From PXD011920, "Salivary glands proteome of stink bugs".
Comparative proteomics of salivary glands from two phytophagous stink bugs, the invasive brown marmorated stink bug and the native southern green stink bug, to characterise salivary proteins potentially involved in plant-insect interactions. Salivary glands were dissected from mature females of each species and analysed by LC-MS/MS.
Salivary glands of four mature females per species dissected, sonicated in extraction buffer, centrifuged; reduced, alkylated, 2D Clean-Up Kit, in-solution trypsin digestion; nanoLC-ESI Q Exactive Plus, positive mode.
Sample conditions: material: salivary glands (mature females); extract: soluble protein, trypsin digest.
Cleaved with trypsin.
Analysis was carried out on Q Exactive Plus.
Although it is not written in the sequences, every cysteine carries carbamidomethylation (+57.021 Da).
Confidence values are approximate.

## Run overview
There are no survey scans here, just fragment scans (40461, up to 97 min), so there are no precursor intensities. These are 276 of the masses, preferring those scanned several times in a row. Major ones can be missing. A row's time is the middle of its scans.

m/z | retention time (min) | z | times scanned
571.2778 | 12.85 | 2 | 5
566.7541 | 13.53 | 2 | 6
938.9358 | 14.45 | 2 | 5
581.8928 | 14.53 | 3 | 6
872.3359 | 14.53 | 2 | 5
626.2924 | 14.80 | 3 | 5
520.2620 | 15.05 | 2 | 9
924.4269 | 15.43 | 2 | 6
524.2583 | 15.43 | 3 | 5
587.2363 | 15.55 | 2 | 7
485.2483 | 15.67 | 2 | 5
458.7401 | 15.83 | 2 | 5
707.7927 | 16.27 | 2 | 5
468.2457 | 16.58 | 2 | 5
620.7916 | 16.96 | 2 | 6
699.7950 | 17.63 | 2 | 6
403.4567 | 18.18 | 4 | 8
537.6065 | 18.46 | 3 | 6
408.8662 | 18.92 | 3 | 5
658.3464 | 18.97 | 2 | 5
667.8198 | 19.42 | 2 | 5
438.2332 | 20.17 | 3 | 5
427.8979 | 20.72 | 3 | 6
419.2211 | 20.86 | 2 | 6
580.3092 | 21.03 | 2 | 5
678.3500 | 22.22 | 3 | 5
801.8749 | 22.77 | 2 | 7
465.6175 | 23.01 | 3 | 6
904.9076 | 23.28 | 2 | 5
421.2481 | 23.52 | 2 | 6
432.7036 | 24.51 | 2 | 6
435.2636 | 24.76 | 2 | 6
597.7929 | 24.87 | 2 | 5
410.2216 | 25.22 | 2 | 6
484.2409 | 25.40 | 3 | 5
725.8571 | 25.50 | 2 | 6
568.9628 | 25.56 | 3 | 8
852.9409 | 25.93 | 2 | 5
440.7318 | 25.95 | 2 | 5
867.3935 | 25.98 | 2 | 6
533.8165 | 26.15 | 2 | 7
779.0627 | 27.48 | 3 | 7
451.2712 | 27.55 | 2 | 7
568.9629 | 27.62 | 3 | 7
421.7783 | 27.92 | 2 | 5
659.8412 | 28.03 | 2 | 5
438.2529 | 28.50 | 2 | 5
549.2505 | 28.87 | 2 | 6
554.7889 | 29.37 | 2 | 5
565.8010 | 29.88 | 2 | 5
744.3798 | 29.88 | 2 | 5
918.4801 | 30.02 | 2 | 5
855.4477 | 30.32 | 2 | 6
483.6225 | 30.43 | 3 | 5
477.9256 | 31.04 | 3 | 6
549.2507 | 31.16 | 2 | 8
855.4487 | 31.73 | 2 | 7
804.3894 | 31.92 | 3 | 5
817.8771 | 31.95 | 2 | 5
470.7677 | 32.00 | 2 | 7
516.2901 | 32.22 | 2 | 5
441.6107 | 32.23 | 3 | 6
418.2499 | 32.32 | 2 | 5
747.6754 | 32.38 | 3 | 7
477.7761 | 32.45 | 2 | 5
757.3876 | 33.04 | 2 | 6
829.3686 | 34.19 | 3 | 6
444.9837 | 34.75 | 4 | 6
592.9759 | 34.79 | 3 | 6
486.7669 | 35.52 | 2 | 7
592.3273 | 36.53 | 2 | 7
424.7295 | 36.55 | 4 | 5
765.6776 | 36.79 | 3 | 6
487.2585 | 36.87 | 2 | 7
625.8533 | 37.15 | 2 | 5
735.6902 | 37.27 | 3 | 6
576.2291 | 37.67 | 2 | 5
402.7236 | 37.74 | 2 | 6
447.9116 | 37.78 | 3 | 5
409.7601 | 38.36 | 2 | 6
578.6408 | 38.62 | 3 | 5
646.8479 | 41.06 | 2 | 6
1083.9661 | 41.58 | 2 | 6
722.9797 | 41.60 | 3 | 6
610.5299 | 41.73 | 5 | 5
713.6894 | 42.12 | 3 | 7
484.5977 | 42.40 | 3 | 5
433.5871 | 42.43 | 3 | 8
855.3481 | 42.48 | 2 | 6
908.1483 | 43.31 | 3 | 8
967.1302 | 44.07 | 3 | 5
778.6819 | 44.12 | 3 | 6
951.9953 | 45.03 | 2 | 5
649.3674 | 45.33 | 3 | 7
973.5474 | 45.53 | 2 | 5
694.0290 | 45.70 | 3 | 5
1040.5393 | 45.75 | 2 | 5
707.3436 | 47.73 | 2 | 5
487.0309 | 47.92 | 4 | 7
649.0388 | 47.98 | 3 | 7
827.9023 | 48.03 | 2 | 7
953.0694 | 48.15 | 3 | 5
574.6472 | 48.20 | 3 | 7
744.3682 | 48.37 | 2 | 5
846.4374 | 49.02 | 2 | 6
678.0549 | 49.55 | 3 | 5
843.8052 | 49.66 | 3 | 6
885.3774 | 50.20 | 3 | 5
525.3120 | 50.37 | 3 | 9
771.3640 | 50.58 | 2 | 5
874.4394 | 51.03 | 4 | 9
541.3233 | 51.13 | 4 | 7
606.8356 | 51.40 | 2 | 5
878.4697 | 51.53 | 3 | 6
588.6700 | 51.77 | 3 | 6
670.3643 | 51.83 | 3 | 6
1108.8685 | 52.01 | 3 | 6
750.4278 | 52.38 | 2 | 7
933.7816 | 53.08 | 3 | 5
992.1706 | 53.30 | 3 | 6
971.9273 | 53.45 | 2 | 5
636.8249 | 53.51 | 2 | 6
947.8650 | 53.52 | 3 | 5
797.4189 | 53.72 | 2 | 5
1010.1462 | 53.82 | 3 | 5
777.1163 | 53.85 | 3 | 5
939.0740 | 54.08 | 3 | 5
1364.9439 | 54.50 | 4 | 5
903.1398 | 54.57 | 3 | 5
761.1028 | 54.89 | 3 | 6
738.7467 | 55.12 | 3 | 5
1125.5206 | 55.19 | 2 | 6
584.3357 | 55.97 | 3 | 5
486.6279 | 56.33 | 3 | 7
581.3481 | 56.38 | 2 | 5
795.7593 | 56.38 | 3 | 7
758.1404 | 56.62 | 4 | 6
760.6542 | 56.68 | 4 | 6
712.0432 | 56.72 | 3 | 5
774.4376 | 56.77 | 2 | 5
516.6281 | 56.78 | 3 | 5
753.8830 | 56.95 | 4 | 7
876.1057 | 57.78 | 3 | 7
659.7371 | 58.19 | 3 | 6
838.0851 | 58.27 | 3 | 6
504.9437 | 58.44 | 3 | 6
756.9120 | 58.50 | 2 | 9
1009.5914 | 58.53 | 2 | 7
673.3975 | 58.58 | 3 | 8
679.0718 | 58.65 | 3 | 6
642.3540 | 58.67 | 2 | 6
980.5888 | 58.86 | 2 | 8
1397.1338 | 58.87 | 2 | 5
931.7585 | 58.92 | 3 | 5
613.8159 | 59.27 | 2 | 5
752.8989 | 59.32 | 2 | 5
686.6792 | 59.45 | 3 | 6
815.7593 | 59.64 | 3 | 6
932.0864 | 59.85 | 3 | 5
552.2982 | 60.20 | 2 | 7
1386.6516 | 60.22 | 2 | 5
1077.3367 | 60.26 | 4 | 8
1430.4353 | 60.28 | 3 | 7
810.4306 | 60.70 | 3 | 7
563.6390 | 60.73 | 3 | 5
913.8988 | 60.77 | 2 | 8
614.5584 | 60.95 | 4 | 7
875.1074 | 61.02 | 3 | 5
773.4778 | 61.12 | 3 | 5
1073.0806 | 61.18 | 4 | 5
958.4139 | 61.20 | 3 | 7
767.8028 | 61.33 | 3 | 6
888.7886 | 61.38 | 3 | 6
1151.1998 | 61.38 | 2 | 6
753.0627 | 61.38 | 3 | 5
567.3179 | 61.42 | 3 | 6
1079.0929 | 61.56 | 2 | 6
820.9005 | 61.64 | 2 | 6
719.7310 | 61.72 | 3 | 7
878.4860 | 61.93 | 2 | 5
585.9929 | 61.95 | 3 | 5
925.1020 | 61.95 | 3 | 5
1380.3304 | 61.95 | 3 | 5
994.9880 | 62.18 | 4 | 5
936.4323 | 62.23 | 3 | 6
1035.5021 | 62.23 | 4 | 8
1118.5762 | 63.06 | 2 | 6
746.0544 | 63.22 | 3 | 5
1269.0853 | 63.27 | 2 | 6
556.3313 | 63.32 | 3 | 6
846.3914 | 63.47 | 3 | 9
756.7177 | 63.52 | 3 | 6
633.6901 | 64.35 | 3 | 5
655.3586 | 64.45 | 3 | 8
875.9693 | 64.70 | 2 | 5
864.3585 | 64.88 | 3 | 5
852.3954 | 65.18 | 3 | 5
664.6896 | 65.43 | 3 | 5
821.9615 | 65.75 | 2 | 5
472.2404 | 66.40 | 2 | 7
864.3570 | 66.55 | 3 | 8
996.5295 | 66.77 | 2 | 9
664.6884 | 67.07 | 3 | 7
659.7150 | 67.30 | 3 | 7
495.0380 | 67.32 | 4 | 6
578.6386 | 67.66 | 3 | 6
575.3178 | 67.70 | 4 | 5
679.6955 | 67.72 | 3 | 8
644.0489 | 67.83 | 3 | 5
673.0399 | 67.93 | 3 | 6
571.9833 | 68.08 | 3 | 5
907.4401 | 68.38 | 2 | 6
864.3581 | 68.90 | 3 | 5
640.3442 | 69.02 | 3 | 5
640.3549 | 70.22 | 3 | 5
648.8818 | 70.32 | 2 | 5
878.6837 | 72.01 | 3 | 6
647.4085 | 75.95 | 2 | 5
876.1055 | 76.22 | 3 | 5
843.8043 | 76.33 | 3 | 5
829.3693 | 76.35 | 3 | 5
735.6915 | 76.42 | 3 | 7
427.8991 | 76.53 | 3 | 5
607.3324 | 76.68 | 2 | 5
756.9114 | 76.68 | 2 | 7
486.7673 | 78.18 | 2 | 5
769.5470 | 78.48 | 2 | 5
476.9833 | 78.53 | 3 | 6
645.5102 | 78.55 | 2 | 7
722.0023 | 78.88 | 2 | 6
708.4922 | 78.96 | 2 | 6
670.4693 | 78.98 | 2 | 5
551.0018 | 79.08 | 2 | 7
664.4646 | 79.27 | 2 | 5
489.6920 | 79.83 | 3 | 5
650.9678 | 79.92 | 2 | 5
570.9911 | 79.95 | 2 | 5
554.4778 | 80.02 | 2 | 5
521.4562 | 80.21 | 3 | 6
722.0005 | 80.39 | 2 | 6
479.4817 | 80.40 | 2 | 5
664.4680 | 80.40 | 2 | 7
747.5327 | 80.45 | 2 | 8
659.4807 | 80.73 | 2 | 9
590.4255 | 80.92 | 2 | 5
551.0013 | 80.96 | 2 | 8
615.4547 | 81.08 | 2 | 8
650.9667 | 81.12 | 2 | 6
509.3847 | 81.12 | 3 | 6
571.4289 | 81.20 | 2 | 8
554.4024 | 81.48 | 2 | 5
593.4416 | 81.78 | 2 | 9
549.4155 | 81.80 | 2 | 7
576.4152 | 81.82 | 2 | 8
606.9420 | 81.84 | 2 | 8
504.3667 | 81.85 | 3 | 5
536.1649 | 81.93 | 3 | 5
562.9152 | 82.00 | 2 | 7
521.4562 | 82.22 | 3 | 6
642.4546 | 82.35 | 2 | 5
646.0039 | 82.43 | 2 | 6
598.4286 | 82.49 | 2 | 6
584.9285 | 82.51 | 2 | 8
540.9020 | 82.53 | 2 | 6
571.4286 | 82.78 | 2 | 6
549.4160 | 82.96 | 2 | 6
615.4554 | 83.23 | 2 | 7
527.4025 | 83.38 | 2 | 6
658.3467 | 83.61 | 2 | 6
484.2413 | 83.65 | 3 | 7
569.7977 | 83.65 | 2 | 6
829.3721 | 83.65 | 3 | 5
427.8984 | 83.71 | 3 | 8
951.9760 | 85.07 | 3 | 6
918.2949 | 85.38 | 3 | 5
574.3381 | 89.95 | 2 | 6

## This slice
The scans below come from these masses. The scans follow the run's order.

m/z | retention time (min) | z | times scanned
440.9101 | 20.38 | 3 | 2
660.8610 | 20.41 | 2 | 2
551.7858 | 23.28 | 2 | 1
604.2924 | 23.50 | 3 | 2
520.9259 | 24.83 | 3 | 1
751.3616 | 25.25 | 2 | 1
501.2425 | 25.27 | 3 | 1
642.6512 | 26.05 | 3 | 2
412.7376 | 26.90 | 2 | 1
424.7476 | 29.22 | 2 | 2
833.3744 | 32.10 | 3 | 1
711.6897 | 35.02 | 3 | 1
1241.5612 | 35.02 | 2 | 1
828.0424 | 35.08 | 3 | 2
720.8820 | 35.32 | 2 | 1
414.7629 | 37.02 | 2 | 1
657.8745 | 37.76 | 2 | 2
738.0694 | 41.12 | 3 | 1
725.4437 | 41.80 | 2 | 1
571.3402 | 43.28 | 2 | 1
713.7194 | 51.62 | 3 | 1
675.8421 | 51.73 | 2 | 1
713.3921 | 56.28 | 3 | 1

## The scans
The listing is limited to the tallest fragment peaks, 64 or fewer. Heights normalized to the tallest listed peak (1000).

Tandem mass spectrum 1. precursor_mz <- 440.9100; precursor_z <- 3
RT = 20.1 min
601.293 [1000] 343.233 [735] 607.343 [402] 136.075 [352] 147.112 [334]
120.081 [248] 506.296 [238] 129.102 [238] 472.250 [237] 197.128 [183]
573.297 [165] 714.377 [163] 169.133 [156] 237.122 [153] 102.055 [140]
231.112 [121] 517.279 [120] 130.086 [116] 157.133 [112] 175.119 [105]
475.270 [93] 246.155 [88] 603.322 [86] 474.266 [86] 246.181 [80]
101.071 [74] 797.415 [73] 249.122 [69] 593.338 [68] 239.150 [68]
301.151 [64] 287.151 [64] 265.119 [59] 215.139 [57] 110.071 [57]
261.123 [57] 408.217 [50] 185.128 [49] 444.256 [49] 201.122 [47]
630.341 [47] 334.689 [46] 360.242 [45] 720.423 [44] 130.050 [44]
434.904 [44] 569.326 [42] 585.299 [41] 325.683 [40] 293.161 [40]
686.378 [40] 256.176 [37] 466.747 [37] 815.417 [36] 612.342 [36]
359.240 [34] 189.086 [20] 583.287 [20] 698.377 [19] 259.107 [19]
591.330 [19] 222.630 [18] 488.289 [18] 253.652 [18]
Explained peaks: 147.112 y1; 246.181 y2; 343.233 y3; 506.296 y4; 253.652 y4(2+); 607.343 y5; 720.423 y6; 256.176 b2; 472.250 b4; 601.293 b5; 301.151 b5(2+); 714.377 b6; 815.417 b7; 408.217 b7(2+); 129.102 y1-H2O; 130.086 y1-NH3; 488.289 y4-H2O; 239.150 b2-NH3; 120.081 b2-NH3(2+); 583.287 b5-H2O; 797.415 b7-H2O; 444.256 a4; 573.297 a5; 686.378 a6; 434.904 precursor-H2O(3+); 169.133 internal PV-CO; 197.128 internal PV; 215.139 internal LT; 237.122 internal TY-CO; 261.123 internal YP; 265.119 internal TY; 102.055 imm. E; 136.075 imm. Y
Candidate: VRSEELTYPVK
P(correct): 0.99

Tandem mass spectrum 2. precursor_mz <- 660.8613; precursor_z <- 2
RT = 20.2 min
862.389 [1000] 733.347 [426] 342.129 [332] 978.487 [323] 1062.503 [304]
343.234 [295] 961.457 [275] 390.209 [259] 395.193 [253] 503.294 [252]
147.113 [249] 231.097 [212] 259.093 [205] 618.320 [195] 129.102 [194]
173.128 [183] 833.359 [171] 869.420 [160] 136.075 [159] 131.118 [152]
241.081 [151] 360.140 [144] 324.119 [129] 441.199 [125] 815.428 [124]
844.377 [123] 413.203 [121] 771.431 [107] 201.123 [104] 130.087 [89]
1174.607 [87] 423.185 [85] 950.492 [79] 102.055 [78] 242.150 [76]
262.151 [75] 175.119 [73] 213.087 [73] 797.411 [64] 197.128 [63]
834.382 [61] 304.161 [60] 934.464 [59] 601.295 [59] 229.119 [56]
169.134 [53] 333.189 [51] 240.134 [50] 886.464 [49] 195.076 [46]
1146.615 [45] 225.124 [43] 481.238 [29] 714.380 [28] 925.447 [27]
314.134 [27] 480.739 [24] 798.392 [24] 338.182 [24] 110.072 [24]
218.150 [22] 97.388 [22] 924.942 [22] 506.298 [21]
The same neutral mass as scan 1, at another charge and at about the same time. Shared peaks include scan 1's b5, b6, b7, y1, y3 and y4.
Explained peaks: 147.113 y1; 343.234 y3; 506.298 y4; 601.295 b5; 714.380 b6; 815.428 b7; 978.487 b8; 1174.607 b10; 129.102 y1-H2O; 130.087 y1-NH3; 797.411 b7-H2O; 798.392 b7-NH3; 961.457 b8-NH3; 480.739 b8-H2O(2+); 481.238 b8-NH3(2+); 950.492 a8; 1146.615 a10; 102.055 imm. E; 136.075 imm. Y
Candidate: VRSEELTYPVK
P(correct): 0.98

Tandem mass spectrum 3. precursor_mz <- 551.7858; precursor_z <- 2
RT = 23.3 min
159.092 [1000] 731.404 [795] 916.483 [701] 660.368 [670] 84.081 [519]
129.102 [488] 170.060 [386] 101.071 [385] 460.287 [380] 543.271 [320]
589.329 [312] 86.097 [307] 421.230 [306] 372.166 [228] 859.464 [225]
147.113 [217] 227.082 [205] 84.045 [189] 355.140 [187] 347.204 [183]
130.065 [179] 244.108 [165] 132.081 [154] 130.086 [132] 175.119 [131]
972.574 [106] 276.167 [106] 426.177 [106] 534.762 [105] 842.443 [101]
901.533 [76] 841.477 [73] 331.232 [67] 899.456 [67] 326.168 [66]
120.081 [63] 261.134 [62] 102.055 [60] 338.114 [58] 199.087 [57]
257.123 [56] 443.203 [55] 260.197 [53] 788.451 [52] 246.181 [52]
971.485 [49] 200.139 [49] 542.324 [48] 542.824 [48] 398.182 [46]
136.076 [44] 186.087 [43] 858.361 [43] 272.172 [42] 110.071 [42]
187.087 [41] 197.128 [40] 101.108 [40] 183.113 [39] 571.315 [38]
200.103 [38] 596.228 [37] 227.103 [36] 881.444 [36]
Explained peaks: 175.119 y1; 276.167 y2; 347.204 y3; 460.287 y4; 589.329 y5; 660.368 y6; 731.404 y7; 859.464 y8; 916.483 y9; 244.108 b2; 372.166 b3; 443.203 b4; 571.315 y5-H2O; 842.443 y8-NH3; 421.230 y8-H2O(2+); 899.456 y9-NH3; 355.140 b3-NH3; 426.177 b4-NH3; 543.271 precursor-NH3(2+); 186.087 internal GQ; 200.103 internal QA; 257.123 internal GQA; 84.045 imm. E-H2O; 86.097 imm. L/I; 101.071 imm. Q; 102.055 imm. E; 159.092 imm. W
Candidate: WGQAAELATR
P(correct): 0.99
Another precursor seems to contribute: KALQSLEALK (2+), giving 147.113 y1; 200.139 b2; 260.197 y2; 331.232 y3; 788.451 y7; 841.477 b8; 901.533 y8; 972.574 y9

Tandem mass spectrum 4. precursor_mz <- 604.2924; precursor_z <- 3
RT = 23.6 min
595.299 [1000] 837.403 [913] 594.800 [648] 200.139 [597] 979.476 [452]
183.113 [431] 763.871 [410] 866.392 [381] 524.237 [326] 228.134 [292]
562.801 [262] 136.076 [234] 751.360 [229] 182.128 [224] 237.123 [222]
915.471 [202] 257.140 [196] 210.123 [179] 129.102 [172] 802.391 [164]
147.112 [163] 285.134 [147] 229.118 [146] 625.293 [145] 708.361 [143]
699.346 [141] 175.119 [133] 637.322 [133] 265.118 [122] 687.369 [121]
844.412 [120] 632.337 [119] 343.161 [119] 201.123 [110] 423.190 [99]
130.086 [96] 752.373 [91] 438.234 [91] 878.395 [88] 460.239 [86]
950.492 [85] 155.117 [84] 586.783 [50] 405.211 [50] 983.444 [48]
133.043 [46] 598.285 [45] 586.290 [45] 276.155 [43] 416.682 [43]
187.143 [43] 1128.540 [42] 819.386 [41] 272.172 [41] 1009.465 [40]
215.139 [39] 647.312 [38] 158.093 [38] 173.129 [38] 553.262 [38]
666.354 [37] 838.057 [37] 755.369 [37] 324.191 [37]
Explained peaks: 175.119 y1; 632.337 y6; 844.412 y8; 699.346 y12(2+); 763.871 y13(2+); 837.403 y14(2+); 285.134 b2; 158.093 y1-NH3; 524.237 b8-NH3(2+); 257.140 a2; 598.285 precursor-H2O(3+)
Candidate: HFENRPWPDESAVAR
P(correct): 0.90
Another precursor seems to contribute: QVLDNLTM[Oxidation]EK (2+), giving 147.112 y1; 228.134 b2; 276.155 y2; 423.190 y3; 637.322 y5; 751.360 y6; 866.392 y7; 979.476 y8

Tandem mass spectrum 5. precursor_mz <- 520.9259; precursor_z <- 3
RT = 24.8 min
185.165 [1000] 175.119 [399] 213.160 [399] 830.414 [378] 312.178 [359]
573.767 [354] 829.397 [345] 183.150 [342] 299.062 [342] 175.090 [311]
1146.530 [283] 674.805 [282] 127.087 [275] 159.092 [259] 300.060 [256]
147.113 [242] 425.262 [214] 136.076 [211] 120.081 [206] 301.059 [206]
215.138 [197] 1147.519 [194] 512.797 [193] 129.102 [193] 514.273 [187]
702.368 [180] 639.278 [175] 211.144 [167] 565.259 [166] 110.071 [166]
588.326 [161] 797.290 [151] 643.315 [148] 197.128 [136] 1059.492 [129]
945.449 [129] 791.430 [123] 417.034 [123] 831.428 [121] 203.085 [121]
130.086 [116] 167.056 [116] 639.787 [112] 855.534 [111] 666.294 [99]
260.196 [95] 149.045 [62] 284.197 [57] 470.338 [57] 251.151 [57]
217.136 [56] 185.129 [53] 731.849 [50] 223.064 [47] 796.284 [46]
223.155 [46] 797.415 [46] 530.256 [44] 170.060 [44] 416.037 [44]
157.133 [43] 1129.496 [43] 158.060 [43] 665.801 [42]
Explained peaks: 175.119 y1; 312.178 y2; 425.262 y3; 588.326 y4; 702.368 y5; 945.449 y7; 1059.492 y8; 530.256 y8(2+); 1146.530 y9; 573.767 y9(2+); 674.805 y11(2+); 213.160 b2; 284.197 b3; 1129.496 y9-NH3; 565.259 y9-NH3(2+); 665.801 y11-H2O(2+); 666.294 y11-NH3(2+); 185.165 a2; 157.133 internal LA-CO; 175.090 internal AM-CO; 185.129 internal LA; 203.085 internal AM; 223.155 internal LH-CO; 251.151 internal LH; 110.071 imm. H; 136.076 imm. Y
Candidate: VLAMSNDQNYLHR
P(correct): 0.99

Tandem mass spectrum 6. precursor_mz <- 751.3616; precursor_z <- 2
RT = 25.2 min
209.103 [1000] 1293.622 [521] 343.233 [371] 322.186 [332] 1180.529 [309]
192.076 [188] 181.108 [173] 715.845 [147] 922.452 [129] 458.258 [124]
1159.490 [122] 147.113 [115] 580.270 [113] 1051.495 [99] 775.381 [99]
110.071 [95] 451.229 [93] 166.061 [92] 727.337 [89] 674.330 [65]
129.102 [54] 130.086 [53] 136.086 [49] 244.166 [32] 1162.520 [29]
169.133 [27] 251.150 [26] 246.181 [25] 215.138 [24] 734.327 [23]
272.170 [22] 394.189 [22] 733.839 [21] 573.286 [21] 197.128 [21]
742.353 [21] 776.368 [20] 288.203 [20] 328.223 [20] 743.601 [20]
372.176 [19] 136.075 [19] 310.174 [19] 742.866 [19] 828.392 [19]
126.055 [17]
Explained peaks: 147.113 y1; 246.181 y2; 343.233 y3; 458.258 y4; 573.286 y5; 674.330 y6; 775.381 y7; 922.452 y8; 1051.495 y9; 1180.529 y10; 1293.622 y11; 715.845 y12(2+); 209.103 b2; 322.186 b3; 451.229 b4; 580.270 b5; 727.337 b6; 828.392 b7; 1159.490 b10; 129.102 y1-H2O; 130.086 y1-NH3; 1162.520 y10-H2O; 181.108 a2; 742.353 precursor-H2O(2+); 169.133 internal PV-CO; 197.128 internal PV; 251.150 internal HL; 372.176 internal LEE; 110.071 imm. H
Candidate: AHLEEFTTDDPVK
P(correct): 0.99

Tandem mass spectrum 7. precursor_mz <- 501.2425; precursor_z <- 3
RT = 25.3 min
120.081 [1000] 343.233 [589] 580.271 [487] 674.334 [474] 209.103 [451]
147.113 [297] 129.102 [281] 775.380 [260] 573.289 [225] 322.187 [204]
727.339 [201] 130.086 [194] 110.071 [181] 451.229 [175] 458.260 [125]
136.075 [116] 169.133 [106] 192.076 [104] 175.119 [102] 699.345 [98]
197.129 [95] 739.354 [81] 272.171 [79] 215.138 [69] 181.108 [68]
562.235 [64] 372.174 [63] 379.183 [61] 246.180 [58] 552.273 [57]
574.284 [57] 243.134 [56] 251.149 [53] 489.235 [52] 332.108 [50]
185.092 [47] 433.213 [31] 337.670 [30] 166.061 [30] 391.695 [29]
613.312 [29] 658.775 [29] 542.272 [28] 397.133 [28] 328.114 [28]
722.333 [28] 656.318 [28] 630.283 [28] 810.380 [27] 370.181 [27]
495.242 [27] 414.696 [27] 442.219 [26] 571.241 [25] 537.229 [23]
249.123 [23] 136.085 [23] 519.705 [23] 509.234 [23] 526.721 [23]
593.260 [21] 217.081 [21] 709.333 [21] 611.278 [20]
The same neutral mass as scan 6, at another charge and at about the same time. The peaks in common include scan 6's b6, y1, y2, y3, y4, y5, y6 and y7.
Explained peaks: 147.113 y1; 246.180 y2; 343.233 y3; 458.260 y4; 573.289 y5; 674.334 y6; 337.670 y6(2+); 775.380 y7; 209.103 b2; 322.187 b3; 451.229 b4; 580.271 b5; 727.339 b6; 414.696 b7(2+); 129.102 y1-H2O; 130.086 y1-NH3; 656.318 y6-H2O; 709.333 b6-H2O; 810.380 b7-H2O; 571.241 b10-H2O(2+); 181.108 a2; 552.273 a5; 699.345 a6; 495.242 precursor-H2O(3+); 169.133 internal PV-CO; 197.129 internal PV; 215.138 internal LE-CO; 217.081 internal TD; 243.134 internal LE; 249.123 internal FT; 251.149 internal HL; 328.114 internal DDP; 332.108 internal TDD; 372.174 internal LEE; 509.234 internal HLEE; 110.071 imm. H; 120.081 imm. F
Candidate: AHLEEFTTDDPVK
P(correct): 0.99

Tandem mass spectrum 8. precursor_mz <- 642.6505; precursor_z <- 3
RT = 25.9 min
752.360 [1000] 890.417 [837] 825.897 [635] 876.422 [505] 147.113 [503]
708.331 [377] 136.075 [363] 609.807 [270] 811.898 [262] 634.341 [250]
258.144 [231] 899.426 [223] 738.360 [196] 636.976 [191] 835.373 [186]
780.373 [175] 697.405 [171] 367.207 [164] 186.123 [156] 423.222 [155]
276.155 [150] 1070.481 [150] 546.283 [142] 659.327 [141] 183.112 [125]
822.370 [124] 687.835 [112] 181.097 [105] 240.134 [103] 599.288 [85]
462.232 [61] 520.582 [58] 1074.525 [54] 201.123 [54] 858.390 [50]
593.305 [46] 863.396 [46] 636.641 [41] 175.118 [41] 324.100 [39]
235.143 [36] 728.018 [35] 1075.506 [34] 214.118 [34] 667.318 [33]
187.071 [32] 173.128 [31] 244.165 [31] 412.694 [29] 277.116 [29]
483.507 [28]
Explained peaks: 147.113 y1; 276.155 y2; 423.222 y3; 835.373 y7; 609.807 y10(2+); 667.318 y11(2+); 780.373 y13(2+); 520.582 y13(3+); 367.207 b3; 593.305 b5; 708.331 b6; 822.370 b7; 546.283 b9(2+); 659.327 b11(2+); 687.835 b12(2+); 752.360 b13(2+); 825.897 b14(2+); 890.417 b15(2+); 258.144 y2-H2O; 899.426 y15-NH3(2+); 1074.525 b9-NH3; 183.112 a2; 636.641 precursor-H2O(3+); 636.976 precursor-NH3(3+); 187.071 internal EG; 277.116 internal EF
Candidate: [Gln->pyro-Glu]-QVRPEDNLRPEGEFEK
P(correct): 0.99

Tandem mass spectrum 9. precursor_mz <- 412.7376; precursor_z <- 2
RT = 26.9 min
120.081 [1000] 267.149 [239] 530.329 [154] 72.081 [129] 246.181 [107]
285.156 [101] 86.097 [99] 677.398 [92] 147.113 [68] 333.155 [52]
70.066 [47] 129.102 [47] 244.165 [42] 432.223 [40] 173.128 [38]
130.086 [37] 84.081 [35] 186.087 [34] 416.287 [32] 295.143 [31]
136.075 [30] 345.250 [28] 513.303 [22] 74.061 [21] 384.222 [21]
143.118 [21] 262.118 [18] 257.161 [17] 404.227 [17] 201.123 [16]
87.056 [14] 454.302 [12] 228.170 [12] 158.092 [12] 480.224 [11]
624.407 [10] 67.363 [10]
Explained peaks: 147.113 y1; 246.181 y2; 345.250 y3; 416.287 y4; 530.329 y5; 677.398 y6; 295.143 b2; 480.224 b4; 129.102 y1-H2O; 130.086 y1-NH3; 228.170 y2-H2O; 513.303 y5-NH3; 267.149 a2; 404.227 precursor-NH3(2+); 158.092 internal NA-CO; 186.087 internal NA; 262.118 internal FN; 285.156 internal NAV; 333.155 internal FNA; 384.222 internal NAVV; 432.223 internal FNAV; 72.081 imm. V; 84.081 imm. K-NH3; 87.056 imm. N; 120.081 imm. F
Candidate: FFNAVVK
P(correct): 0.99

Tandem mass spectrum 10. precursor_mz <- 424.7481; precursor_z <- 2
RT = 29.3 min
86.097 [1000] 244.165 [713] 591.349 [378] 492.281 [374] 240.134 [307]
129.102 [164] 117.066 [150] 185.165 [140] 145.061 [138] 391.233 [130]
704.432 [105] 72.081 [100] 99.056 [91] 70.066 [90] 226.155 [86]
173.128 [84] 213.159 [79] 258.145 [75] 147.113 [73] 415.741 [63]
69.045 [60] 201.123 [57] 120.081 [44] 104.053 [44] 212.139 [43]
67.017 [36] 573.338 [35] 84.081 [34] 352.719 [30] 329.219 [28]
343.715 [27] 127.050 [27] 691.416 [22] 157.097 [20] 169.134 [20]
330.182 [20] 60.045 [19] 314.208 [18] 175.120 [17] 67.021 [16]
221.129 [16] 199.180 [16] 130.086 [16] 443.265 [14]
Explained peaks: 147.113 y1; 391.233 y3; 492.281 y4; 591.349 y5; 704.432 y6; 352.719 y6(2+); 145.061 b2; 258.145 b3; 129.102 y1-H2O; 130.086 y1-NH3; 573.338 y5-H2O; 343.715 y6-H2O(2+); 127.050 b2-H2O; 240.134 b3-H2O; 117.066 a2; 415.741 precursor-H2O(2+); 173.128 internal SI-CO; 185.165 internal IV-CO; 201.123 internal SI; 213.159 internal IV; 314.208 internal IVT; 60.045 imm. S; 72.081 imm. V; 84.081 imm. K-NH3; 86.097 imm. L/I; 104.053 imm. M
Candidate: GSIVTMLK
P(correct): 0.85

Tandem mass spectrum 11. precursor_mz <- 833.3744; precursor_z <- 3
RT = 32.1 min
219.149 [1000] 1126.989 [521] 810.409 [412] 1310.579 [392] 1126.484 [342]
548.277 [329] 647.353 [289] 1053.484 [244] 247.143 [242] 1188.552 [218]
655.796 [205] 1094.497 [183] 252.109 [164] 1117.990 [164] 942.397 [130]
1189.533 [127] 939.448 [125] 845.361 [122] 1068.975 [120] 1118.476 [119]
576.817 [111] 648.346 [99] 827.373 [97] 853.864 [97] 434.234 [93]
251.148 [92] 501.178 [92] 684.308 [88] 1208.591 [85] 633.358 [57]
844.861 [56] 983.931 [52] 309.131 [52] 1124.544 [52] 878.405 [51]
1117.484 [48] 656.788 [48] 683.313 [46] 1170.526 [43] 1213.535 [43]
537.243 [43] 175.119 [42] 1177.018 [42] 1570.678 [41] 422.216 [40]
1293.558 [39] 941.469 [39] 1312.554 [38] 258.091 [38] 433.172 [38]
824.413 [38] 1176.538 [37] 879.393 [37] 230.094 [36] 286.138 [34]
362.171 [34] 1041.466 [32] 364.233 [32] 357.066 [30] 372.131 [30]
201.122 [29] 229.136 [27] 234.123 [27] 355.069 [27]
Explained peaks: 175.119 y1; 434.234 y4; 548.277 y5; 647.353 y6; 810.409 y7; 939.448 y8; 1053.484 y9; 1213.535 y10; 1310.579 y11; 655.796 y11(2+); 853.864 y15(2+); 983.931 y17(2+); 1068.975 y19(2+); 1126.484 y20(2+); 247.143 b2; 362.171 b3; 1188.552 b11; 844.861 b15(2+); 1293.558 y11-NH3; 845.361 y15-NH3(2+); 1094.497 y20-CH4SO(2+); 1117.484 y20-H2O(2+); 1117.990 y20-NH3(2+); 229.136 b2-H2O; 1124.544 b11-CH4SO; 1170.526 b11-H2O; 219.149 a2; 827.373 precursor-H2O(3+); 230.094 internal PC-CO; 251.148 internal IH; 258.091 internal PC; 286.138 internal DGL; 372.131 internal PCN; 433.172 internal DGLM[Oxidation]; 501.178 internal PCNE; 1126.989 y20(2+) isotope
Candidate: FVDGLM[Oxidation]IHSGDPCNEYVNSATR
P(correct): 0.99

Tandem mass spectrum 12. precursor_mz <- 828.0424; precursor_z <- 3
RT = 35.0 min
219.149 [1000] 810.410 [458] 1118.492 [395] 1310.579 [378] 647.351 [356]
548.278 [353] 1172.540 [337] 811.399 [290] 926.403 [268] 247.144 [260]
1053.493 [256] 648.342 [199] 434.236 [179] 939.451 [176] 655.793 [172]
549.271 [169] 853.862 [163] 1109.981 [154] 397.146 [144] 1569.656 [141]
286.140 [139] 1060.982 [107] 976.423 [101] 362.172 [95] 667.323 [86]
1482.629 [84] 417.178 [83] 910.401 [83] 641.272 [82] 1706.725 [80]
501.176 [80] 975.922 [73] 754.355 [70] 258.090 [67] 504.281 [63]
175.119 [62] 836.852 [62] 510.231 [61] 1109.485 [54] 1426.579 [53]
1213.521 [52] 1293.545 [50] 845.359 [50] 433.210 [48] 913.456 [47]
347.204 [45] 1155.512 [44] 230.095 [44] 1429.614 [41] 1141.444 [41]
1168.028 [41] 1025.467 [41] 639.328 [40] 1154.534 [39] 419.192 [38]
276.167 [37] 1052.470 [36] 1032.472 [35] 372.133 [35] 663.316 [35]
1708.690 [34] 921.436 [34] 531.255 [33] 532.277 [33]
Against scan 11, this peptide measures about 16.00 Da lighter. Shared peaks include that scan's y6, y7, y8, y9, y10, y11, y11(2+) and y15(2+). Moved by the same mass, divided by the ion's charge: that scan's b11 to 1172.540, b15(2+) to 836.852, y17(2+) to 975.922, y19(2+) to 1060.982, y20(2+) to 1118.492.
Explained peaks: 175.119 y1; 276.167 y2; 347.204 y3; 434.236 y4; 548.278 y5; 647.351 y6; 810.410 y7; 939.451 y8; 1053.493 y9; 1213.521 y10; 1310.579 y11; 655.793 y11(2+); 1482.629 y13; 1569.656 y14; 1706.725 y15; 853.862 y15(2+); 910.401 y16(2+); 975.922 y17(2+); 1032.472 y18(2+); 1060.982 y19(2+); 1118.492 y20(2+); 1168.028 y21(2+); 247.144 b2; 362.172 b3; 419.192 b4; 532.277 b5; 663.316 b6; 913.456 b8; 1172.540 b11; 1429.614 b13; 836.852 b15(2+); 531.255 y5-NH3; 921.436 y8-H2O; 1293.545 y11-NH3; 845.359 y15-NH3(2+); 1052.470 y19-NH3(2+); 1109.485 y20-H2O(2+); 1109.981 y20-NH3(2+); 1154.534 b11-H2O; 219.149 a2; 504.281 a5; 230.095 internal PC-CO; 258.090 internal PC; 286.140 internal DGL; 372.133 internal PCN; 397.146 internal HSGD; 417.178 internal DGLM; 501.176 internal PCNE; 976.423 y17(2+) isotope
Candidate: FVDGLMIHSGDPCNEYVNSATR
P(correct): 0.99

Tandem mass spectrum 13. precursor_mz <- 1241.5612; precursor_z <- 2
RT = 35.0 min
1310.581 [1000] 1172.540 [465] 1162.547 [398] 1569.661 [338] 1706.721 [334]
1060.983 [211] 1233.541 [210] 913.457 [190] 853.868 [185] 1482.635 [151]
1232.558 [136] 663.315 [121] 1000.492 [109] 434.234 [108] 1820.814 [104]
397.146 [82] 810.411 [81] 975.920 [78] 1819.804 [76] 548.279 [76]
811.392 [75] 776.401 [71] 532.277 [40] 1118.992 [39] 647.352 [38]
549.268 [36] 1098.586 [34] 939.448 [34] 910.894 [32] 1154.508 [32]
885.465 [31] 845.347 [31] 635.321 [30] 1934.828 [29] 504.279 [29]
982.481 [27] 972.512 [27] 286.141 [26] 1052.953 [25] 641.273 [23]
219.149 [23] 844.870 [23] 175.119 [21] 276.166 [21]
Same neutral mass as scan 12, at another charge and at about the same time. Recurring here: that scan's y8, y11, y13, y14, y15, y15(2+), y17(2+) and y19(2+).
Explained peaks: 175.119 y1; 276.166 y2; 434.234 y4; 548.279 y5; 647.352 y6; 810.411 y7; 939.448 y8; 1310.581 y11; 1482.635 y13; 1569.661 y14; 1706.721 y15; 853.868 y15(2+); 1819.804 y16; 975.920 y17(2+); 1060.983 y19(2+); 532.277 b5; 663.315 b6; 776.401 b7; 913.457 b8; 1000.492 b9; 1172.540 b11; 1934.828 b17; 1154.508 b21(2+); 844.870 y15-H2O(2+); 845.347 y15-NH3(2+); 982.481 b9-H2O; 219.149 a2; 504.279 a5; 635.321 a6; 885.465 a8; 1232.558 precursor-H2O(2+); 286.141 internal DGL; 397.146 internal HSGD; 1820.814 y16 isotope
Candidate: FVDGLMIHSGDPCNEYVNSATR
P(correct): 0.99

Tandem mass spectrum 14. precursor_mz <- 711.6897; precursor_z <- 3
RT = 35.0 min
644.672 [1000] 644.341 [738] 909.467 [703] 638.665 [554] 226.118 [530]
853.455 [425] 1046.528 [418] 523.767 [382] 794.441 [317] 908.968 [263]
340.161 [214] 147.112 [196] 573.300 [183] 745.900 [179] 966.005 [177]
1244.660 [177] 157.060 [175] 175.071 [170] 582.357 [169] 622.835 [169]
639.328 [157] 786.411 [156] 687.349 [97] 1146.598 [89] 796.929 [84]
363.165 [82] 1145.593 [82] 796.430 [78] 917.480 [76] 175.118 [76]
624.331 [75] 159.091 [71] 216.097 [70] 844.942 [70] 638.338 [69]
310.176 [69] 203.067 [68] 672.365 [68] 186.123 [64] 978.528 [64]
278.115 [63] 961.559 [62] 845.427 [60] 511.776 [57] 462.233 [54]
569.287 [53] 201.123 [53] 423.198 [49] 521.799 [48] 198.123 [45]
Explained peaks: 147.112 y1; 310.176 y2; 624.331 y5; 794.441 y7; 909.467 y8; 1046.528 y9; 523.767 y9(2+); 1145.593 y10; 573.300 y10(2+); 1244.660 y11; 622.835 y11(2+); 672.365 y12(2+); 745.900 y13(2+); 796.430 y14(2+); 853.455 y15(2+); 917.480 y16(2+); 966.005 y17(2+); 644.341 y17(3+); 203.067 b2; 844.942 y15-NH3(2+); 908.968 y16-NH3(2+); 175.071 a2; 198.123 internal PQ-CO; 201.123 internal VT; 216.097 internal NT; 226.118 internal PQ; 278.115 internal NY; 340.161 internal PQN; 363.165 internal NTF; 423.198 internal HN[Deamidated]GI; 462.233 internal NTFV; 687.349 internal PQNTFV; 644.672 y17(3+) isotope; 796.929 y14(2+) isotope; 1146.598 y10 isotope
Candidate: SDPQNTFVVVHN[Deamidated]GIVTNYK
P(correct): 0.99

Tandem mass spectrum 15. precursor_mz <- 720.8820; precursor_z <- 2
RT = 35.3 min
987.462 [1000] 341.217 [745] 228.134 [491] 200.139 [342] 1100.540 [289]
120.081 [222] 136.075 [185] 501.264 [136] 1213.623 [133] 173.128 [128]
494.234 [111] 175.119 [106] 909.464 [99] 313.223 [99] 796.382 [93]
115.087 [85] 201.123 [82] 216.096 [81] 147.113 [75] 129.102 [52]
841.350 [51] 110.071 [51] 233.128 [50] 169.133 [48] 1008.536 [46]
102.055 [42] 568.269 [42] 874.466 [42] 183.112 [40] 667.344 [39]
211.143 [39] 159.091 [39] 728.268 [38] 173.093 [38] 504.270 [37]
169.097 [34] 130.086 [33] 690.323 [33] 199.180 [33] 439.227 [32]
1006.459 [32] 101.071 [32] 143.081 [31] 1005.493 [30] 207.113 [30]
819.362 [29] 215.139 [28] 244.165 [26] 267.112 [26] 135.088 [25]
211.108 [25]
Explained peaks: 147.113 y1; 504.270 y4; 690.323 y6; 819.362 y7; 987.462 y9; 494.234 y9(2+); 1100.540 y10; 1213.623 y11; 228.134 b2; 341.217 b3; 129.102 y1-H2O; 130.086 y1-NH3; 211.108 b2-NH3; 200.139 a2; 313.223 a3; 169.097 internal PA; 211.143 internal IP; 102.055 imm. E
Candidate: NLIIPAEGEDELK
P(correct): 0.99

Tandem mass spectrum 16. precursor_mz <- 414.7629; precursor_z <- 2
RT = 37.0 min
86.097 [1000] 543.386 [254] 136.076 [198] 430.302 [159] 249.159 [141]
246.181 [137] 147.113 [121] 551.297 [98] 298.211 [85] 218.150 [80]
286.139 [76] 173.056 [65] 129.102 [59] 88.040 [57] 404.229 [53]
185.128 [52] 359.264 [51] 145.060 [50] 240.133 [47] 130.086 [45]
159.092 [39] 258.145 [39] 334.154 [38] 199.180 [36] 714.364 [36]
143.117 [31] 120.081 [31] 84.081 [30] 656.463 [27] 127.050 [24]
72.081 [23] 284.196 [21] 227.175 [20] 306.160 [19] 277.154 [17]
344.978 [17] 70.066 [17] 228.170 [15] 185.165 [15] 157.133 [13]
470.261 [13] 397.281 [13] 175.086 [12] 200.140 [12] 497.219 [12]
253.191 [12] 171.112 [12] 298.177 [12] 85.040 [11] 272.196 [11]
Explained peaks: 147.113 y1; 246.181 y2; 359.264 y3; 430.302 y4; 543.386 y5; 272.196 y5(2+); 656.463 y6; 173.056 b2; 286.139 b3; 470.261 b5; 129.102 y1-H2O; 130.086 y1-NH3; 228.170 y2-H2O; 88.040 a1; 145.060 a2; 258.145 a3; 143.117 internal GL-CO; 157.133 internal LA-CO; 171.112 internal GL; 185.128 internal LA; 199.180 internal LL-CO; 227.175 internal LL; 284.196 internal GLL; 298.211 internal LLA; 397.281 internal LAIV; 72.081 imm. V; 84.081 imm. K-NH3; 86.097 imm. L/I
Candidate: DGLLAIVK
P(correct): 0.99

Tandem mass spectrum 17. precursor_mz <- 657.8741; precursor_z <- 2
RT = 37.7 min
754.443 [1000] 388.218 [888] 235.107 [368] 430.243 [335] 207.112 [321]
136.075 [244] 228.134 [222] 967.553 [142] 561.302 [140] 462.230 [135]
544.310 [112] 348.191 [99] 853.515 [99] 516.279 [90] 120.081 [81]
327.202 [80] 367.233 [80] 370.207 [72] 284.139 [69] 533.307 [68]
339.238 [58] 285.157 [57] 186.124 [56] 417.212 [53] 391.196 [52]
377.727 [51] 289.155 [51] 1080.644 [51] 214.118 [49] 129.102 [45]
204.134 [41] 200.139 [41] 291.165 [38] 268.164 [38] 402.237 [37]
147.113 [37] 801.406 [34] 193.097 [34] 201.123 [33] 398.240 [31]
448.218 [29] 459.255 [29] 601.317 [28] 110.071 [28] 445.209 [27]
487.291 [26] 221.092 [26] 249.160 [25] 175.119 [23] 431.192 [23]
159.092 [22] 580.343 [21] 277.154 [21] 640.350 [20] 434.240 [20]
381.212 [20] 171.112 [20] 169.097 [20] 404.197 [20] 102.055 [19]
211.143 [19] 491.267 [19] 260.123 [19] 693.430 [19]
Explained peaks: 147.113 y1; 204.134 y2; 291.165 y3; 388.218 y4; 487.291 y5; 544.310 y6; 754.443 y8; 377.727 y8(2+); 853.515 y9; 967.553 y10; 1080.644 y11; 235.107 b2; 348.191 b3; 462.230 b4; 561.302 b5; 129.102 y1-H2O; 186.124 y2-H2O; 370.207 y4-H2O; 445.209 b4-NH3; 640.350 b6-H2O; 207.112 a2; 434.240 a4; 533.307 a5; 171.112 internal LG; 200.139 internal LN-CO; 211.143 internal PL; 214.118 internal NV; 228.134 internal LN; 249.160 internal YL-CO; 268.164 internal PLG; 277.154 internal YL; 327.202 internal LNV; 367.233 internal VPLG; 391.196 internal YLN; 136.075 imm. Y
Candidate: AYLNVPLGVPSGK
P(correct): 0.99

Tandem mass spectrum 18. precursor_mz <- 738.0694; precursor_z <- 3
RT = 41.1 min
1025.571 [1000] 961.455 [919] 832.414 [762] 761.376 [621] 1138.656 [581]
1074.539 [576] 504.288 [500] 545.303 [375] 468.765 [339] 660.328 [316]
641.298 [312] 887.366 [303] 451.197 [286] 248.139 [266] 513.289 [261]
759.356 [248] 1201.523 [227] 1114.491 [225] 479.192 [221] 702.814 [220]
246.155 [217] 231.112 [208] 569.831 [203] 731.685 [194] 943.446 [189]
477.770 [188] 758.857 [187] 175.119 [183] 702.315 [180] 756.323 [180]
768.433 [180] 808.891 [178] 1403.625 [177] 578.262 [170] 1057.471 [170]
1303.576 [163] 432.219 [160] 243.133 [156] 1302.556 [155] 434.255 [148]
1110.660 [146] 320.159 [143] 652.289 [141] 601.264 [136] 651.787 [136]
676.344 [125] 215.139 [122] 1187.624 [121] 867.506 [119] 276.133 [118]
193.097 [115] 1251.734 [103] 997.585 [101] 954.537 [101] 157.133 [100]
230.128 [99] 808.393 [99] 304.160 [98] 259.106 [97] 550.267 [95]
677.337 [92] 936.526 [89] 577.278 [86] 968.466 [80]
Explained peaks: 175.119 y1; 304.160 y2; 432.219 y3; 545.303 y4; 660.328 y5; 761.376 y6; 832.414 y7; 961.455 y8; 1074.539 y9; 1187.624 y10; 768.433 b7; 867.506 b8; 434.255 b8(2+); 954.537 b9; 477.770 b9(2+); 1025.571 b10; 513.289 b10(2+); 1138.656 b11; 569.831 b11(2+); 1251.734 b12; 943.446 y8-H2O; 936.526 b9-H2O; 468.765 b9-H2O(2+); 504.288 b10-H2O(2+); 157.133 a2; 1110.660 a11; 215.139 internal LT; 243.133 internal LE
Candidate: ALTRPTQVSAILEATDLQER
P(correct): 0.99
Another precursor seems to contribute: QFGYVVLTTSGGIMDHEEAR (3+), giving 246.155 y2; 276.133 b2; 641.298 y5; 756.323 y6; 887.366 y7; 1057.471 y9; 1114.491 y10; 1201.523 y11; 1403.625 y13

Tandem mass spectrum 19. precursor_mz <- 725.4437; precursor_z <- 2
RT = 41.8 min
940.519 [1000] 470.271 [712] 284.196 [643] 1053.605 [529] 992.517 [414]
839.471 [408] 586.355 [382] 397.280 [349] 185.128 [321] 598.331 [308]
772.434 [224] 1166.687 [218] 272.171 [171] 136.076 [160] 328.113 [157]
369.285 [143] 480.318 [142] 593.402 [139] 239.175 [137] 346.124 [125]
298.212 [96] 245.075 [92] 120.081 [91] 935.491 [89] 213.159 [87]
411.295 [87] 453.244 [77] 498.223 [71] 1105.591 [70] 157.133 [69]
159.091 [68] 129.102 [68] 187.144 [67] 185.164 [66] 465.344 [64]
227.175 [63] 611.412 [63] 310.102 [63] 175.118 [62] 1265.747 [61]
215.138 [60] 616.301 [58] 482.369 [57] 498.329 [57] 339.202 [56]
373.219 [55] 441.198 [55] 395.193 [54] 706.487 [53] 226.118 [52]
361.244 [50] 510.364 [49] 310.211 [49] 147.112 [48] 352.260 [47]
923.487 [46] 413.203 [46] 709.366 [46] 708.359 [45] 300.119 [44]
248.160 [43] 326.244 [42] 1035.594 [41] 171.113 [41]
Explained peaks: 175.118 y1; 373.219 y3; 470.271 y4; 598.331 y5; 839.471 y7; 940.519 y8; 1053.605 y9; 1166.687 y10; 1265.747 y11; 185.128 b2; 284.196 b3; 397.280 b4; 510.364 b5; 611.412 b6; 453.244 y4-NH3; 709.366 y6-NH3; 923.487 y8-NH3; 1035.594 y9-H2O; 593.402 b6-H2O; 706.487 b7-H2O; 157.133 a2; 369.285 a4; 482.369 a5; 171.113 internal AV; 185.164 internal VL-CO; 187.144 internal LT-CO; 213.159 internal VL; 215.138 internal LT; 226.118 internal QP; 227.175 internal LL; 326.244 internal VLL
Candidate: LAVLLTLQQPPTR
P(correct): 0.99

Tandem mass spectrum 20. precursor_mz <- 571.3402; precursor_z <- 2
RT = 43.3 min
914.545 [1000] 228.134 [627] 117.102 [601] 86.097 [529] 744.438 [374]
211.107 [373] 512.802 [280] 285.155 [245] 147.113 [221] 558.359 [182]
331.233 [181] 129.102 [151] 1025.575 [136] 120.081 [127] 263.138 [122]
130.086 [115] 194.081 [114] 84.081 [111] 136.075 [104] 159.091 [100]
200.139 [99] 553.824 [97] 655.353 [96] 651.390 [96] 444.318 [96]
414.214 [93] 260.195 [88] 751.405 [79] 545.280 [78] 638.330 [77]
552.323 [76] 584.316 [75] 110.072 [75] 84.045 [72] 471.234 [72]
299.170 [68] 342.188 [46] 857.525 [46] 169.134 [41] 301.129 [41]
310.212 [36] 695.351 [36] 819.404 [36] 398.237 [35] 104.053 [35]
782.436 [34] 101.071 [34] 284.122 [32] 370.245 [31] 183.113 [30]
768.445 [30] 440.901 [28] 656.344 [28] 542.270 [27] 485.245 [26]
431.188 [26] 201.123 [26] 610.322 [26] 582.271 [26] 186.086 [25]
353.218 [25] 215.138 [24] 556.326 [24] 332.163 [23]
Explained peaks: 147.113 y1; 260.195 y2; 331.233 y3; 444.318 y4; 558.359 y5; 744.438 y6; 857.525 y7; 914.545 y8; 228.134 b2; 285.155 b3; 398.237 b4; 584.316 b5; 129.102 y1-H2O; 130.086 y1-NH3; 1025.575 y9-NH3; 211.107 b2-NH3; 200.139 a2; 370.245 a4; 556.326 a5; 186.086 internal QG; 299.170 internal QGL; 301.129 internal WN; 414.214 internal LWN; 471.234 internal GLWN; 84.045 imm. Q-NH3; 84.081 imm. K-NH3; 86.097 imm. L/I; 101.071 imm. Q; 159.091 imm. W
Candidate: VQGLWNIAIK
P(correct): 0.99

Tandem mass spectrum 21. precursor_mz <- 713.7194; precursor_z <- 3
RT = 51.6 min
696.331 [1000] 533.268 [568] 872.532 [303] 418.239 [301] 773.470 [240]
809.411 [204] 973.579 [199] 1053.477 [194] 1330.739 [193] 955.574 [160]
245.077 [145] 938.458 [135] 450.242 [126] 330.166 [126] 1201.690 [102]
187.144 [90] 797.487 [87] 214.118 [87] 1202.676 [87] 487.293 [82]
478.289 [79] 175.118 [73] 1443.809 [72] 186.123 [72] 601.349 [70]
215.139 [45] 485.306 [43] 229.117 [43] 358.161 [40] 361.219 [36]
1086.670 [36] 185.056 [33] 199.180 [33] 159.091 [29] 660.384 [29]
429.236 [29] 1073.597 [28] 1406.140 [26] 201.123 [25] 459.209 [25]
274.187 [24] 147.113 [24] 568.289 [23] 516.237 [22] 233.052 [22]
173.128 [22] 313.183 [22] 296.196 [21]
Explained peaks: 175.118 y1; 274.187 y2; 361.219 y3; 418.239 y4; 533.268 y5; 696.331 y6; 809.411 y7; 938.458 y8; 1053.477 y9; 214.118 b2; 313.183 b3; 450.242 b4; 660.384 b6; 773.470 b7; 872.532 b8; 973.579 b9; 487.293 b9(2+); 1086.670 b10; 1201.690 b11; 601.349 b11(2+); 1330.739 b12; 1443.809 b13; 516.237 y5-NH3; 955.574 b9-H2O; 478.289 b9-H2O(2+); 186.123 a2; 173.128 internal VT-CO; 187.144 internal TL-CO; 201.123 internal VT; 215.139 internal TL; 229.117 internal LD; 245.077 internal DE; 330.166 internal TLD; 358.161 internal LDE; 429.236 internal VTLD; 459.209 internal TLDE
Candidate: NVVHPLLVTLDELYN[Deamidated]GSVR
P(correct): 0.99

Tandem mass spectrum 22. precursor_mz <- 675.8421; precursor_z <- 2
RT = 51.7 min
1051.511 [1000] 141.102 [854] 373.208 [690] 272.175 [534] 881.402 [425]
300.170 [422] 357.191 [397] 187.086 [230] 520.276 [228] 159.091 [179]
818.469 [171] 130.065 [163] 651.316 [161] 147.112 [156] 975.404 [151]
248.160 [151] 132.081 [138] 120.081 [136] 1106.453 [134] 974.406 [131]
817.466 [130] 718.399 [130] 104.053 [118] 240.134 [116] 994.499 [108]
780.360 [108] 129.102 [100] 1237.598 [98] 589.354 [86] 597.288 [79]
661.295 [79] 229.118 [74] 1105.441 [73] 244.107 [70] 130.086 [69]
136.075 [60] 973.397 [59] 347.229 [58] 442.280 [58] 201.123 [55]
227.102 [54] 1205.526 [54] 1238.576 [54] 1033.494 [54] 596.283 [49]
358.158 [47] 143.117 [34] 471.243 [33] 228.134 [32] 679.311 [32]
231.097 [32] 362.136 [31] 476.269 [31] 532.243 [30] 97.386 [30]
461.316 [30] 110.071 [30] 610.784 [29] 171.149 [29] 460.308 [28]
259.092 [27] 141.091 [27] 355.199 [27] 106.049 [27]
Explained peaks: 147.112 y1; 373.208 y3; 520.276 y4; 651.316 y5; 780.360 y6; 881.402 y7; 994.499 y8; 1051.511 y9; 1237.598 y10; 300.170 b2; 357.191 b3; 129.102 y1-H2O; 130.086 y1-NH3; 355.199 y3-H2O; 1033.494 y9-H2O; 610.784 y10-NH3(2+); 272.175 a2; 227.102 internal PE; 231.097 internal TE; 244.107 internal WG; 362.136 internal TEM; 104.053 imm. M; 120.081 imm. F; 159.091 imm. W
Candidate: LWGLTEMFPEK
P(correct): 0.99

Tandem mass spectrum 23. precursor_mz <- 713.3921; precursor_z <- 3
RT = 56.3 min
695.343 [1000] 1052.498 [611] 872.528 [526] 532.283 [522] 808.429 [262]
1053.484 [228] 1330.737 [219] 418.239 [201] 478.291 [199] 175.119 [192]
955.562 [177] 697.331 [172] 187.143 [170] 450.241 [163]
Compared with scan 21, this peptide measures about 0.98 Da lighter. Recurring here: scan 21's b4, b8, b12, y1 and y4. Shifted by that mass: that scan's y5 to 532.283, y6 to 695.343, y7 to 808.429, y9 to 1052.498.
Explained peaks: 175.119 y1; 418.239 y4; 532.283 y5; 695.343 y6; 808.429 y7; 1052.498 y9; 450.241 b4; 872.528 b8; 1330.737 b12; 955.562 b9-H2O; 478.291 b9-H2O(2+)
Candidate: NVVHPLLVTLDELYNGSVR
P(correct): 0.90

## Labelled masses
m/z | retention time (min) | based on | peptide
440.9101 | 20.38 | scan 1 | VRSEELTYPVK
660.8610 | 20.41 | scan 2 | VRSEELTYPVK
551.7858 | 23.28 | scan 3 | WGQAAELATR
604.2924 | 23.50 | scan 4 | HFENRPWPDESAVAR
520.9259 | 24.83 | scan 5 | VLAMSNDQNYLHR
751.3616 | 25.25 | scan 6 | AHLEEFTTDDPVK
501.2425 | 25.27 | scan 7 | AHLEEFTTDDPVK
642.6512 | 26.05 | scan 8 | [Gln->pyro-Glu]-QVRPEDNLRPEGEFEK
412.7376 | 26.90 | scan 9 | FFNAVVK
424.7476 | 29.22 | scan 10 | GSIVTMLK
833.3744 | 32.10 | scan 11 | FVDGLM[Oxidation]IHSGDPCNEYVNSATR
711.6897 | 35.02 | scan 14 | SDPQNTFVVVHN[Deamidated]GIVTNYK
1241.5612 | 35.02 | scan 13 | FVDGLMIHSGDPCNEYVNSATR
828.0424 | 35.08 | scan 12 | FVDGLMIHSGDPCNEYVNSATR
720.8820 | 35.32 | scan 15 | NLIIPAEGEDELK
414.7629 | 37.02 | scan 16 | DGLLAIVK
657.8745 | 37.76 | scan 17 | AYLNVPLGVPSGK
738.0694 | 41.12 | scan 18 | ALTRPTQVSAILEATDLQER
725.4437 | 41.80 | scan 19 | LAVLLTLQQPPTR
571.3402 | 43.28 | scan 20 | VQGLWNIAIK
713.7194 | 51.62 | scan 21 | NVVHPLLVTLDELYN[Deamidated]GSVR
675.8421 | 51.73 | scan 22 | LWGLTEMFPEK
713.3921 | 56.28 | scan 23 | NVVHPLLVTLDELYNGSVR